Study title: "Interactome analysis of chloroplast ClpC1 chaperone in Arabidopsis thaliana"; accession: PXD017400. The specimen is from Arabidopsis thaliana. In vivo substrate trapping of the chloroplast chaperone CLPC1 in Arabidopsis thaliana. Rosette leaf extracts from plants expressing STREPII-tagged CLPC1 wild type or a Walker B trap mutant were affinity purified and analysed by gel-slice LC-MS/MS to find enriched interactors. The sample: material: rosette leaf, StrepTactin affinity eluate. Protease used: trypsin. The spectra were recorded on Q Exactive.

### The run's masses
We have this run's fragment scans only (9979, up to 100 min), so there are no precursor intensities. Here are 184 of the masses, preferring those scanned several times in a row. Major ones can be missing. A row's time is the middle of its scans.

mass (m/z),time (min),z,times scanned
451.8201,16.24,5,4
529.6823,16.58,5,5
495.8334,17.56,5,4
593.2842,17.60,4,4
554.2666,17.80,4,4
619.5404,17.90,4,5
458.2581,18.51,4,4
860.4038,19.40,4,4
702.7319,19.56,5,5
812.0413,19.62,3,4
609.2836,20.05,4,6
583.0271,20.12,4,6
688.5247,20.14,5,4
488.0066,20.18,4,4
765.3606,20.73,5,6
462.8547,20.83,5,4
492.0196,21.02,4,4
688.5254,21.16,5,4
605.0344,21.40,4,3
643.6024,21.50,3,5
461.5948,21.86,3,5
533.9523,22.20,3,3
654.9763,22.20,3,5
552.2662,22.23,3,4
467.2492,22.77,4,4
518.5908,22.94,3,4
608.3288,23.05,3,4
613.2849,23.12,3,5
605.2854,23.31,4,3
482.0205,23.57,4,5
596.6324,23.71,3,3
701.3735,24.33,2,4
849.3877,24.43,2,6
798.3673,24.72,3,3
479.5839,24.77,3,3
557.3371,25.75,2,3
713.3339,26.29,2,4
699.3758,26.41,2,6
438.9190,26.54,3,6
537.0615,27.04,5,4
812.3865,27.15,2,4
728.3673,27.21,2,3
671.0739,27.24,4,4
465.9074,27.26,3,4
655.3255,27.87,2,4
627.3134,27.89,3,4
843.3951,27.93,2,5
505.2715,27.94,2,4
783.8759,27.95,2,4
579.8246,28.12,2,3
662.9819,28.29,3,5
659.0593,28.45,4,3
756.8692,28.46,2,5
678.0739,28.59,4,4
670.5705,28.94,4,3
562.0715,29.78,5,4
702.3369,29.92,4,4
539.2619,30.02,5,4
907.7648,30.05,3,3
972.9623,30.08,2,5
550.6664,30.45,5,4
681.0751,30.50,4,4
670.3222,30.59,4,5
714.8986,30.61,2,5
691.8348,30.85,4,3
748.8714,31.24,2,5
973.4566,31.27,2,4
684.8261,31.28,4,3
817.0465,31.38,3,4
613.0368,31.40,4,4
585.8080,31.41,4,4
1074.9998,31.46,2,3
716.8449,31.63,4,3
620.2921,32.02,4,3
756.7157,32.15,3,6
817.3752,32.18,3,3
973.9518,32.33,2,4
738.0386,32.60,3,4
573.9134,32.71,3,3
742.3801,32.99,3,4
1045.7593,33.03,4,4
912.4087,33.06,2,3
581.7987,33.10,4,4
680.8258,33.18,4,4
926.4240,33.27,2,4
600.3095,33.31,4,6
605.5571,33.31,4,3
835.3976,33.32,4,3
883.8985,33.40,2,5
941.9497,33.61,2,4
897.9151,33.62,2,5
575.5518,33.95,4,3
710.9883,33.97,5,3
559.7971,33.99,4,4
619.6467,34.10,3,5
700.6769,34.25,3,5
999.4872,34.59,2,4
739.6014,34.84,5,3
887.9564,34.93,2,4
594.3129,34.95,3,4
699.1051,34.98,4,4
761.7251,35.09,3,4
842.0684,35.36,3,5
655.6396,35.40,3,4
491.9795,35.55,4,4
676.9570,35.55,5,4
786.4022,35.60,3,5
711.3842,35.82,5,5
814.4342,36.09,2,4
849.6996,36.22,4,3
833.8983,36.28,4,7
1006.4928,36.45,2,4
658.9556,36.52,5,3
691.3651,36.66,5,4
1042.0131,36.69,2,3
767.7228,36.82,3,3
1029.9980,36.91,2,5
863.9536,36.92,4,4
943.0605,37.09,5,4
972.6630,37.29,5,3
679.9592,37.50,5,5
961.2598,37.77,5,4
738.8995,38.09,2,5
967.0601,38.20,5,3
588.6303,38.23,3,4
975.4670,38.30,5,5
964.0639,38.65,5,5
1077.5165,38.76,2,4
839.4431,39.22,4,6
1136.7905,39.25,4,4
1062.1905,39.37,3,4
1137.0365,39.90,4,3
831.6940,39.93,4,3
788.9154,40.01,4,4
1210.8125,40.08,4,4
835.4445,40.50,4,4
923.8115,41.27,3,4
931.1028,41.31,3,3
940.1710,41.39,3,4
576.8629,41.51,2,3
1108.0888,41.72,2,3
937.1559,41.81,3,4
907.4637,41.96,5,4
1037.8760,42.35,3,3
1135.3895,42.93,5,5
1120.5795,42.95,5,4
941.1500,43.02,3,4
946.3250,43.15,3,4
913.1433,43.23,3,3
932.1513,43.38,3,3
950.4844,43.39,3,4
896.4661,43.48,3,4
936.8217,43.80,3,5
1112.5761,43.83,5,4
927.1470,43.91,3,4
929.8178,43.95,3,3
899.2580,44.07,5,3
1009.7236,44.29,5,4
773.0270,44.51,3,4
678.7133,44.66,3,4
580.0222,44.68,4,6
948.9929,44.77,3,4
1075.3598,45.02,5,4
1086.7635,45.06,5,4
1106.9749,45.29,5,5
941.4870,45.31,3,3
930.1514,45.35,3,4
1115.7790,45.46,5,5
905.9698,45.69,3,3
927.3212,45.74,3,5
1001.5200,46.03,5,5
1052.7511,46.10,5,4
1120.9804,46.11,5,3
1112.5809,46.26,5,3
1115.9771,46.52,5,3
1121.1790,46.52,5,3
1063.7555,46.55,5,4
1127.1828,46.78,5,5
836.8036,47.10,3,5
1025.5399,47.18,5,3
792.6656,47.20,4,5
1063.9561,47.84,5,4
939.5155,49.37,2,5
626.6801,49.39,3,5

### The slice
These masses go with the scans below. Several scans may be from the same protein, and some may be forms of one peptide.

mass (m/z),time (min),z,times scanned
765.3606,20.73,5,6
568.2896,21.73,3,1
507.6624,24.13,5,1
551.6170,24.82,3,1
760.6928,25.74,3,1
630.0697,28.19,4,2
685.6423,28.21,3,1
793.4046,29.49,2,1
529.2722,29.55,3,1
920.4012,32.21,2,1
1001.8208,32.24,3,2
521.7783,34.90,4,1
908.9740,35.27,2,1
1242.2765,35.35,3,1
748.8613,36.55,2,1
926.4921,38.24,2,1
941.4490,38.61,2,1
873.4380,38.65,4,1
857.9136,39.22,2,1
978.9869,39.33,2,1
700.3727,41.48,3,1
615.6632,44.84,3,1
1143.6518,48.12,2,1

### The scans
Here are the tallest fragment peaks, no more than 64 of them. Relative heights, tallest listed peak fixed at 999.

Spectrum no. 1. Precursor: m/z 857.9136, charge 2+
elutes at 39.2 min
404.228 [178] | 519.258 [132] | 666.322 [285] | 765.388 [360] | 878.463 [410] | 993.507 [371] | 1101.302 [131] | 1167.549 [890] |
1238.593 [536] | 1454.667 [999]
Marked peaks: 404.228 (y_4), 519.258 (y_5), 666.322 (y_6), 765.388 (y_7), 878.463 (y_8), 993.507 (y_9), 1167.549 (y_10), 1238.593 (y_11), 1454.667 (y_13)
Interpretation: FLSEAC(pam)DLVFDAASR (strong, 90%)

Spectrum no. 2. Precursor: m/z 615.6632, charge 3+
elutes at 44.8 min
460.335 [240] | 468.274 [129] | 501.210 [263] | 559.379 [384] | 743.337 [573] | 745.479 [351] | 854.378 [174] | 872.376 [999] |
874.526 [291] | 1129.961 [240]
Marked peaks: 501.210 (b_4), 559.379 (y_5), 743.337 (b_6), 745.479 (y_7), 854.378 (b_7-H2O), 872.376 (b_7), 874.526 (y_8)
Interpretation: HFSEIEEVESVVSLLK (strong, 90%)

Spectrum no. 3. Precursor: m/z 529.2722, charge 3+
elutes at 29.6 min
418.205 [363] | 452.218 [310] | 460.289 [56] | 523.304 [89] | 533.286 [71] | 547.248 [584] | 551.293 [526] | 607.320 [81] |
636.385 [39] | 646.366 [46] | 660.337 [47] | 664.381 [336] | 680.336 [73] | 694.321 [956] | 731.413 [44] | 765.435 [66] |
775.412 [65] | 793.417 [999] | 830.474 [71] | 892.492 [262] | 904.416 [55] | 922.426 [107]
Marked peaks: 418.205 (y_4), 452.218 (b_5), 533.286 (b_6-H2O), 547.248 (y_5), 551.293 (b_6), 636.385 (a_7), 646.366 (b_7-H2O), 664.381 (b_7), 694.321 (y_6), 775.412 (b_8-H2O), 793.417 (b_8), 892.492 (b_9), 904.416 (y_8-H2O), 922.426 (y_8)
Interpretation: SVHGAVIEVFEGDAR (very strong, 99%)

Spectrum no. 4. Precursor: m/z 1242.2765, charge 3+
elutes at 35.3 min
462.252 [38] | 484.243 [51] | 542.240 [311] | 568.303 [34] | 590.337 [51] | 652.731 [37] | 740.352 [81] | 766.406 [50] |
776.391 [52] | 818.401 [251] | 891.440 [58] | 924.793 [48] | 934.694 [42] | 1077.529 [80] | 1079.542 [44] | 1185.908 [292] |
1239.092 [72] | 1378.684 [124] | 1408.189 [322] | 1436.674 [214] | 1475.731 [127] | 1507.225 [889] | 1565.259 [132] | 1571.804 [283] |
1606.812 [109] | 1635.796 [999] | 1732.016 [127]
Marked peaks: 484.243 (b_5), 568.303 (int. PEILD), 590.337 (y_5), 818.401 (y_16^2), 1077.529 (y_10), 1408.189 (y_27^2), 1507.225 (y_29^2), 1571.804 (y_16-CH4SO), 1635.796 (y_16)
Interpretation: AVPDTLDPTPEILDEPASEVPSSSSISVDADKM(ox)APK (strong, 90%)

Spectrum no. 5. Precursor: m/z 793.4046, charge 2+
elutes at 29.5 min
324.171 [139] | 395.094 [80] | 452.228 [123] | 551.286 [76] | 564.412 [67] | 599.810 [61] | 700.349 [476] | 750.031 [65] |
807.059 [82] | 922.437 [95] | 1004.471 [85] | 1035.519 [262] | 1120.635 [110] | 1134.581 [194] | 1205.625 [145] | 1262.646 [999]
Same neutral mass as scan 3, at another charge and at about the same time. Shared peaks include scan 3's b_5, b_6 and y_8.
Marked peaks: 324.171 (b_3), 452.228 (b_5), 551.286 (b_6), 700.349 (y_13^2), 922.437 (y_8), 1035.519 (y_9), 1134.581 (y_10), 1205.625 (y_11), 1262.646 (y_12)
Interpretation: SVHGAVIEVFEGDAR (strong, 90%)

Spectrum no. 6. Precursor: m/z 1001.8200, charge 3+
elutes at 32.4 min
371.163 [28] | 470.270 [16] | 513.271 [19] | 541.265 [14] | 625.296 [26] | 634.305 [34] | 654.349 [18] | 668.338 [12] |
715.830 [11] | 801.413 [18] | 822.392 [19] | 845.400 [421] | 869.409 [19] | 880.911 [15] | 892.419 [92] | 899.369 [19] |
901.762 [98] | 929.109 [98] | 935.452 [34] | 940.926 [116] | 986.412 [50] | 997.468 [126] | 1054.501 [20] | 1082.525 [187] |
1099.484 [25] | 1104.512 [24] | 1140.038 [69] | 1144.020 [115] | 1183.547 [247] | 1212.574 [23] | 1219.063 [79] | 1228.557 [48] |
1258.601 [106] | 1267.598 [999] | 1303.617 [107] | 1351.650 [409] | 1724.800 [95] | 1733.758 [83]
Marked peaks: 470.270 (b_5), 541.265 (int. PASDGL), 822.392 (b_9-H2O), 892.419 (y_8), 940.926 (y_16^2), 997.468 (y_17^2), 1082.525 (y_19^2), 1104.512 (y_10), 1140.038 (y_20^2), 1183.547 (y_21^2), 1219.063 (y_22^2), 1258.601 (y_23-H2O^2), 1267.598 (y_23^2), 1351.650 (y_25^2), 1733.758 (y_15)
Interpretation: ISTPAPASDGLLFTEQDRPN(deam)GQAC(cam)LDTK (strong, 85%)

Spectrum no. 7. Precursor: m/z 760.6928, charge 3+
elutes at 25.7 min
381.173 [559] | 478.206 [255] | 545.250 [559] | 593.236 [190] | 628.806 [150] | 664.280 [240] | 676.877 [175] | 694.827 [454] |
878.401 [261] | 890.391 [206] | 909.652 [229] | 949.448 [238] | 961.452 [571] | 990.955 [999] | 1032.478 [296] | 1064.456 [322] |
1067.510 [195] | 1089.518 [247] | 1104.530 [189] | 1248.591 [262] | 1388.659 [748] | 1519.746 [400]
Marked peaks: 381.173 (y_6^2), 478.206 (y_3), 593.236 (y_4), 664.280 (y_5), 694.827 (b_14-H2O^2), 949.448 (b_9), 961.452 (y_8), 990.955 (y_18^2), 1032.478 (y_9), 1064.456 (b_10), 1248.591 (b_12), 1388.659 (b_14-H2O), 1519.746 (b_15)
Interpretation: IGEPGQTHEDLAASLPADE(me)C(cam)R (very weak, 30%) or IGEPGQTHEDLAASLPADEC(cam)R(me) (very weak, 5%)

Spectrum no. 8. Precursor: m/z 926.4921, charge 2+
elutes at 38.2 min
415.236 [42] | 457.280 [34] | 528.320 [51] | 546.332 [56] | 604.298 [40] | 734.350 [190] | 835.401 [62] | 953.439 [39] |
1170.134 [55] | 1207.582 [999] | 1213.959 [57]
Marked peaks: 415.236 (int. FAVP), 457.280 (b_4-H2O), 528.320 (b_5-H2O), 546.332 (b_5), 604.298 (y_11^2), 734.350 (y_6), 835.401 (y_7), 1207.582 (y_11)
Interpretation: TILFAVPGAFTPTC(pam)SQK (very weak, 35%)

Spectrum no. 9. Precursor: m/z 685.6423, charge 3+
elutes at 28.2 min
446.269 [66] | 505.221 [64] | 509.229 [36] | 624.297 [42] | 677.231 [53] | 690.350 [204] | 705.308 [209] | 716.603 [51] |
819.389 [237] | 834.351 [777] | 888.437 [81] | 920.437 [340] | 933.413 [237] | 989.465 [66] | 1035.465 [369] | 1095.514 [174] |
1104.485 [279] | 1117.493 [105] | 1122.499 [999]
Marked peaks: 446.269 (y_3), 505.221 (b_5), 509.229 (y_8-H2O^2), 690.350 (y_5), 705.308 (b_7), 819.389 (y_6), 834.351 (b_8), 920.437 (y_7), 933.413 (b_9), 1035.465 (y_8), 1104.485 (y_9-H2O), 1122.499 (y_9)
Interpretation: SKSSDAEEVSDTEDEWLK (very strong, 99%)

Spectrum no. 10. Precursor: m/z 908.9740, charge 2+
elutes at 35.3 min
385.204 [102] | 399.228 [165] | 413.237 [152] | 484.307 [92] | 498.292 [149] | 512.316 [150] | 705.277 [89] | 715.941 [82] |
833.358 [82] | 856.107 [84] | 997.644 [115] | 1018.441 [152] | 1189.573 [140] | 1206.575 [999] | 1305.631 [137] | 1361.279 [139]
Marked peaks: 399.228 (b_4), 413.237 (y_4-NH3), 512.316 (b_5), 1206.575 (y_10), 1305.631 (y_11)
Interpretation: AEVVLVEMQNHHVSPK (weak, 60%)

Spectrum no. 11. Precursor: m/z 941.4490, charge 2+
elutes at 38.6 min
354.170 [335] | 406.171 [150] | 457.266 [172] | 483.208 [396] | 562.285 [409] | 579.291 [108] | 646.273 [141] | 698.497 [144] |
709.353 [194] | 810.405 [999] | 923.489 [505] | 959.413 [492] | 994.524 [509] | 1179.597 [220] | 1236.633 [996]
Marked peaks: 354.170 (b_3), 406.171 (int. YGGQ), 483.208 (b_4), 562.285 (y_6), 646.273 (b_5), 709.353 (y_7), 810.405 (y_8), 923.489 (y_9), 959.413 (b_9), 994.524 (y_10), 1179.597 (y_12), 1236.633 (y_13)
Interpretation: (pyro)-QIEEYGGQAITFGGDVSK (very strong, 99%)

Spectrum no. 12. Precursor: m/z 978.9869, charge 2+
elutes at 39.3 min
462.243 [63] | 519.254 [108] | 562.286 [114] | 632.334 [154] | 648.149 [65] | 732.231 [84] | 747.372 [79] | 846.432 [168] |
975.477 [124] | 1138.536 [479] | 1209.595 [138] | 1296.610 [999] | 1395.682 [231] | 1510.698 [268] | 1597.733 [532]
Marked peaks: 519.254 (y_5), 562.286 (b_5), 632.334 (y_6), 747.372 (y_7), 846.432 (y_8), 975.477 (y_9), 1138.536 (y_10), 1209.595 (y_11), 1296.610 (y_12), 1395.682 (y_13), 1510.698 (y_14), 1597.733 (y_15)
Interpretation: VLFSDVSAYEVDLGTDAR (very strong, 99%)

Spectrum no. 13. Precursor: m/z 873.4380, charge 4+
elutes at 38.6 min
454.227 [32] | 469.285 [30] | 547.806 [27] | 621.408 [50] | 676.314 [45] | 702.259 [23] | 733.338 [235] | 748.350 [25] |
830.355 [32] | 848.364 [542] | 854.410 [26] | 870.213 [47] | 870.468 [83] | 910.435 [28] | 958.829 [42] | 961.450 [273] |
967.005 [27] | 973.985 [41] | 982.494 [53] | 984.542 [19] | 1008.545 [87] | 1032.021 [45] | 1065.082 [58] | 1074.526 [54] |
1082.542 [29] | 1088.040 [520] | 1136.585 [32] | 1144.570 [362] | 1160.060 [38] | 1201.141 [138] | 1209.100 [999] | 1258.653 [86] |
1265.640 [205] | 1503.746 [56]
Marked peaks: 469.285 (b_5), 676.314 (y_6), 733.338 (y_7), 830.355 (y_8-H2O), 848.364 (y_8), 961.450 (y_9), 973.985 (b_18-NH3^2), 982.494 (b_18^2), 1074.526 (y_10), 1088.040 (b_21^2), 1144.570 (b_22^2), 1209.100 (b_23^2), 1265.640 (b_24^2), 1503.746 (b_14)
Interpretation: VGQALGLSTEWSHHPLYSPGGLELLDGGEDVEK (strong, 90%)

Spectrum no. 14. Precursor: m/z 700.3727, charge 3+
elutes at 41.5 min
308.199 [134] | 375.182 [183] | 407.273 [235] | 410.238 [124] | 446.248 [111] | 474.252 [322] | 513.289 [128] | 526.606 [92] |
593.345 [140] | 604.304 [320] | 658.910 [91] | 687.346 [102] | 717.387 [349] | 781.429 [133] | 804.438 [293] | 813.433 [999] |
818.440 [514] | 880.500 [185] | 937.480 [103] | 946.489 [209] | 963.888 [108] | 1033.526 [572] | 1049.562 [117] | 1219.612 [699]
Marked peaks: 308.199 (int. PPL), 410.238 (b_5-CH4SO), 593.345 (int. PPLVW), 604.304 (y_6), 717.387 (y_7), 781.429 (b_8), 804.438 (y_15-H2O^2), 813.433 (y_15^2), 818.440 (y_8), 880.500 (b_9), 946.489 (y_9), 1033.526 (y_10), 1219.612 (y_11)
Interpretation: AM(ox)VGVPPLVWSQTLEAAASR (strong, 90%)

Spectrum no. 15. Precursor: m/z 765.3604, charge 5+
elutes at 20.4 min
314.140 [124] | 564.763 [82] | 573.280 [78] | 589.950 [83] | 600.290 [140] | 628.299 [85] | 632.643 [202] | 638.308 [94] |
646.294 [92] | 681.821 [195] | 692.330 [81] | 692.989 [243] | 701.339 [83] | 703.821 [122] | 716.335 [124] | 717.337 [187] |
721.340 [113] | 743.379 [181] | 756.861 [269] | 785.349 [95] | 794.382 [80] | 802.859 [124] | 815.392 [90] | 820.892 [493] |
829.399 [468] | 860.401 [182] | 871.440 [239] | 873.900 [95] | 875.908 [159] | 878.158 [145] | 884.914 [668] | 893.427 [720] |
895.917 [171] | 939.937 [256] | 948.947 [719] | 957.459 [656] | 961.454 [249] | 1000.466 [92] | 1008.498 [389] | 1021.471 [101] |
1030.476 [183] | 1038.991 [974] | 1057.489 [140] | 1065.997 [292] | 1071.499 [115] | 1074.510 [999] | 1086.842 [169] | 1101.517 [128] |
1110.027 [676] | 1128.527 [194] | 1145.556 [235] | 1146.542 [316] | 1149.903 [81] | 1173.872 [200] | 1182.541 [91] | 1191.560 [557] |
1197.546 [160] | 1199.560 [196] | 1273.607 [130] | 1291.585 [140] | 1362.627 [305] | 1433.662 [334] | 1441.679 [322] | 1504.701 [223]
Marked peaks: none
Interpretation: not identified

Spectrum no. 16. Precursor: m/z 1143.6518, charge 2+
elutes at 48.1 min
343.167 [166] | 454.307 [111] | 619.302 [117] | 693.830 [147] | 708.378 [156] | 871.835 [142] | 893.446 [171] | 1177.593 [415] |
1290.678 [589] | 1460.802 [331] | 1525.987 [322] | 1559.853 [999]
Marked peaks: 454.307 (b_4), 893.446 (y_9), 1177.593 (y_12), 1290.678 (y_13), 1559.853 (y_16)
Interpretation: IINISSVVGLIGNIGQANYAAAK (strong, 90%)

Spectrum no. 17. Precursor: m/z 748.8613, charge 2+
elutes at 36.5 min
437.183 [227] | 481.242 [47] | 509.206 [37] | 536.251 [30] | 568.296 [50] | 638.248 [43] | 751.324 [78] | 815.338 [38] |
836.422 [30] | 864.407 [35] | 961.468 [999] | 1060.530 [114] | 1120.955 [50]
Marked peaks: 437.183 (b_3), 481.242 (y_8^2), 509.206 (y_4), 536.251 (b_4), 568.296 (int. PLIED), 638.248 (y_5), 751.324 (y_6), 864.407 (y_7), 961.468 (y_8), 1060.530 (y_9)
Interpretation: SYWVPLIEDSC(cam)K (very strong, 99%)

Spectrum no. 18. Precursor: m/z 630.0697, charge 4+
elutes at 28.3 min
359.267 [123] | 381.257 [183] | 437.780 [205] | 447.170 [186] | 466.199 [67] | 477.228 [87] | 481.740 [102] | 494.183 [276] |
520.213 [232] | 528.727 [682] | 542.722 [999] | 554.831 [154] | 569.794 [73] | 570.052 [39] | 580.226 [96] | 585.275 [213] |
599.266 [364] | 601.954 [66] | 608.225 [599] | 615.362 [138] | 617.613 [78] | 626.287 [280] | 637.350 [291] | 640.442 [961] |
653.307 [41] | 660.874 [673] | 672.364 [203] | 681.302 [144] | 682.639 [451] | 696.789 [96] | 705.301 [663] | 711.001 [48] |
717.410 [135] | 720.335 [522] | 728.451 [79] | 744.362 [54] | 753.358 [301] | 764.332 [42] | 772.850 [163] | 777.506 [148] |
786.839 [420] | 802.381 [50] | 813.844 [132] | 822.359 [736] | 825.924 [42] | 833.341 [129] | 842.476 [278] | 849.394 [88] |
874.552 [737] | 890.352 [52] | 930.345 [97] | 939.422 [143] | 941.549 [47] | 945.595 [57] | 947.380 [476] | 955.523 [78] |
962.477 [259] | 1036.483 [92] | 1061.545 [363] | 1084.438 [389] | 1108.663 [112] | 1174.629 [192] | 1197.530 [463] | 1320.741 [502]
Marked peaks: 359.267 (y_3), 437.780 (y_8^2), 494.183 (b_4), 542.722 (b_10^2), 554.831 (y_10^2), 599.266 (b_11^2), 608.225 (b_5), 615.362 (int. PHPAIV), 637.350 (y_18^3), 640.442 (y_6), 660.874 (y_12^2), 681.302 (int. PDYAPH), 682.639 (b_19^3), 696.789 (b_13-NH3^2), 705.301 (b_13^2), 717.410 (y_13^2), 720.335 (b_20^3), 753.358 (b_21^3), 777.506 (y_7), 786.839 (b_14^2), 813.844 (b_15-NH3^2), 822.359 (b_15^2), 833.341 (b_7), 874.552 (y_8), 890.352 (b_8), 930.345 (b_9-NH3), 939.422 (b_17^2), 945.595 (y_9), 947.380 (b_9), 955.523 (y_18^2), 1084.438 (b_10), 1108.663 (y_10), 1197.530 (b_11), 1320.741 (y_12)
Interpretation: C(cam)VHN(-nh3)NPQGGHLPDYAPHPAIVLK (weak, 60%) or C(cam)VHNN(-nh3)PQGGHLPDYAPHPAIVLK (very weak, 10%)

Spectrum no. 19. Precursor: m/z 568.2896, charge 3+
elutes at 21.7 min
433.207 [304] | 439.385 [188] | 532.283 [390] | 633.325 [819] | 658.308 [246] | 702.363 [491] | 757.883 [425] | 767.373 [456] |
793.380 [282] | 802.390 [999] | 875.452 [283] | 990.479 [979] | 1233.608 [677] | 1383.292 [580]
Marked peaks: 433.207 (y_3), 532.283 (y_4), 633.325 (y_5), 702.363 (y_12^2), 757.883 (y_13-H2O^2), 802.390 (y_14^2), 875.452 (y_7), 990.479 (y_8), 1233.608 (y_10)
Interpretation: VAEAVDKDELTVEER (very strong, 99%)

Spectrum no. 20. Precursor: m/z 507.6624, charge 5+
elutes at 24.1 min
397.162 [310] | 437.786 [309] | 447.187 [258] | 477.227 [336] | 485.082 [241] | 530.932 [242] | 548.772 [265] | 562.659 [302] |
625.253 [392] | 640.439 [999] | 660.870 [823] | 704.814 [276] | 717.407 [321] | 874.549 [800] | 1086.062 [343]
Marked peaks: 397.162 (b_3), 437.786 (y_8^2), 447.187 (int. PDYA), 625.253 (b_5), 640.439 (y_6), 660.870 (y_12^2), 704.814 (b_13-H2O^2), 717.407 (y_13^2), 874.549 (y_8)
Interpretation: C(cam)VHNNPQGGHLPDYAPHPAIVLK (strong, 90%)

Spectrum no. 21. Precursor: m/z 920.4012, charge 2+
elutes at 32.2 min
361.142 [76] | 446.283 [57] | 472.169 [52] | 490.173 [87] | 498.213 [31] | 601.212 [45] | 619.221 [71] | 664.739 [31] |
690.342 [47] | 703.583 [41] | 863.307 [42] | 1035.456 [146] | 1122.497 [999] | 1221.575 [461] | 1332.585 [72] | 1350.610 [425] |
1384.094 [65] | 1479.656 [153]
Relative to scan 9, the neutral mass is about 215.12 Da lighter. Recurring here: scan 9's y_5, y_8 and y_9. Moved by the same mass: scan 9's b_8 to 619.221 (b_6 here).
Marked peaks: 361.142 (b_4), 446.283 (y_3), 472.169 (b_5-H2O), 490.173 (b_5), 601.212 (b_6-H2O), 619.221 (b_6), 690.342 (y_5), 1035.456 (y_8), 1122.497 (y_9), 1221.575 (y_10), 1332.585 (y_11-H2O), 1350.610 (y_11), 1479.656 (y_12)
Interpretation: SSDAEEVSDTEDEWLK (strong, 90%)

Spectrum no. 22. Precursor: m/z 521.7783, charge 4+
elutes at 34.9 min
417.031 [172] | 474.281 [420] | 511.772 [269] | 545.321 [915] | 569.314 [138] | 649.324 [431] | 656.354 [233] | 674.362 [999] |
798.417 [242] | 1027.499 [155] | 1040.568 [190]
Marked peaks: 474.281 (y_3), 511.772 (b_9-H2O^2), 545.321 (y_4), 569.314 (b_10^2), 649.324 (b_11^2), 656.354 (y_5-H2O), 674.362 (y_5), 1027.499 (y_8-NH3), 1040.568 (b_9)
Interpretation: NKPLYSHSLPC(cam)IEAWLR (strong, 90%)

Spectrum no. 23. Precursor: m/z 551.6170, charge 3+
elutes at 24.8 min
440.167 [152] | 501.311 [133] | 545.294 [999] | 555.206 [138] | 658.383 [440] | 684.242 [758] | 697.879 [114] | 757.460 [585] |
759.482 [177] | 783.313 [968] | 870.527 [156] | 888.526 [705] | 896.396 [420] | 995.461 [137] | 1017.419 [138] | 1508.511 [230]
Marked peaks: 440.167 (b_3), 545.294 (y_5), 555.206 (b_4), 658.383 (y_6), 684.242 (b_5), 757.460 (y_7), 783.313 (b_6), 870.527 (y_8), 896.396 (b_7), 995.461 (b_8)
Interpretation: C(pam)HQDEVLVLPETAK (moderate, 70%)

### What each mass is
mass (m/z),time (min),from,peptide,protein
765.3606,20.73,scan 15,unlabelled,-
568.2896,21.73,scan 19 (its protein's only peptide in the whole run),VAEAVDKDELTVEER,GRF4 (rests on one peptide)
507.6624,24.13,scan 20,C(cam)VHNNPQGGHLPDYAPHPAIVLK,BBD1
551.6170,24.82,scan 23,C(pam)HQDEVLVLPETAK (uncertain),"GGP1, if the peptide is right"
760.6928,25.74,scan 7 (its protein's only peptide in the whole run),IGEPGQTHEDLAASLPADE(me)C(cam)R (only a guess),"ADF3, if the peptide is right (rests on one peptide)"
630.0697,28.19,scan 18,C(cam)VHN(-nh3)NPQGGHLPDYAPHPAIVLK (uncertain),"BBD1, if the peptide is right"
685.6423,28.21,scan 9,SKSSDAEEVSDTEDEWLK,MNB8.2
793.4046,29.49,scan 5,SVHGAVIEVFEGDAR,Adenine nucleotide alpha hydrolases-like superfamily protein (O82240)
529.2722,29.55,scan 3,SVHGAVIEVFEGDAR,Adenine nucleotide alpha hydrolases-like superfamily protein (O82240)
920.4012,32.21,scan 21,SSDAEEVSDTEDEWLK,MNB8.2
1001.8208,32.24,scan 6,ISTPAPASDGLLFTEQDRPN(deam)GQAC(cam)LDTK,BBD1
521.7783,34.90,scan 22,NKPLYSHSLPC(cam)IEAWLR,MNB8.2
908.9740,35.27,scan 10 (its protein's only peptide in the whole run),AEVVLVEMQNHHVSPK (uncertain),"At2g35130, if the peptide is right (rests on one peptide)"
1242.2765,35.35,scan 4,AVPDTLDPTPEILDEPASEVPSSSSISVDADKM(ox)APK,RPS10
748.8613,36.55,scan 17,SYWVPLIEDSC(cam)K,RPS10
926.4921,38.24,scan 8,TILFAVPGAFTPTC(pam)SQK (only a guess),"PRXIIE, if the peptide is right"
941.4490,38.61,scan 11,(pyro)-QIEEYGGQAITFGGDVSK,At1g24360
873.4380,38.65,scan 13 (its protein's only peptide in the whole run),VGQALGLSTEWSHHPLYSPGGLELLDGGEDVEK,MAG (rests on one peptide)
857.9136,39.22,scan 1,FLSEAC(pam)DLVFDAASR,rps2
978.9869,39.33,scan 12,VLFSDVSAYEVDLGTDAR,CPN10-2
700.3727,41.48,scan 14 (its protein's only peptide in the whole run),AM(ox)VGVPPLVWSQTLEAAASR,hypothetical protein (A0A5S9YHU9) (rests on one peptide)
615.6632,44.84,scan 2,HFSEIEEVESVVSLLK,EX2
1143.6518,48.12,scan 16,IINISSVVGLIGNIGQANYAAAK,At1g24360

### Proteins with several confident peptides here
- Scans 4 and 17: 2 peptides of Small ribosomal subunit protein uS10c (RPS10, Q9LK61). These scans cover residues 57-92 and 101-112 of its 191 residues.
- Scans 6 and 20: 2 peptides of Bifunctional nuclease 1 (BBD1, Q9FWS6). These scans cover residues 117-139 and 258-285 of its 325 residues. Scan 18 may belong here too.
- Scans 9, 21 and 22: 3 peptides of At5g52960 (MNB8.2, Q9LVV6). These scans cover residues 62-79 and 85-101 of its 170 residues.
- Scans 11 and 16: 2 peptides of 3-oxoacyl-[acyl-carrier-protein] reductase, chloroplastic (At1g24360, P33207). These scans cover residues 120-137 and 208-230 of its 319 residues.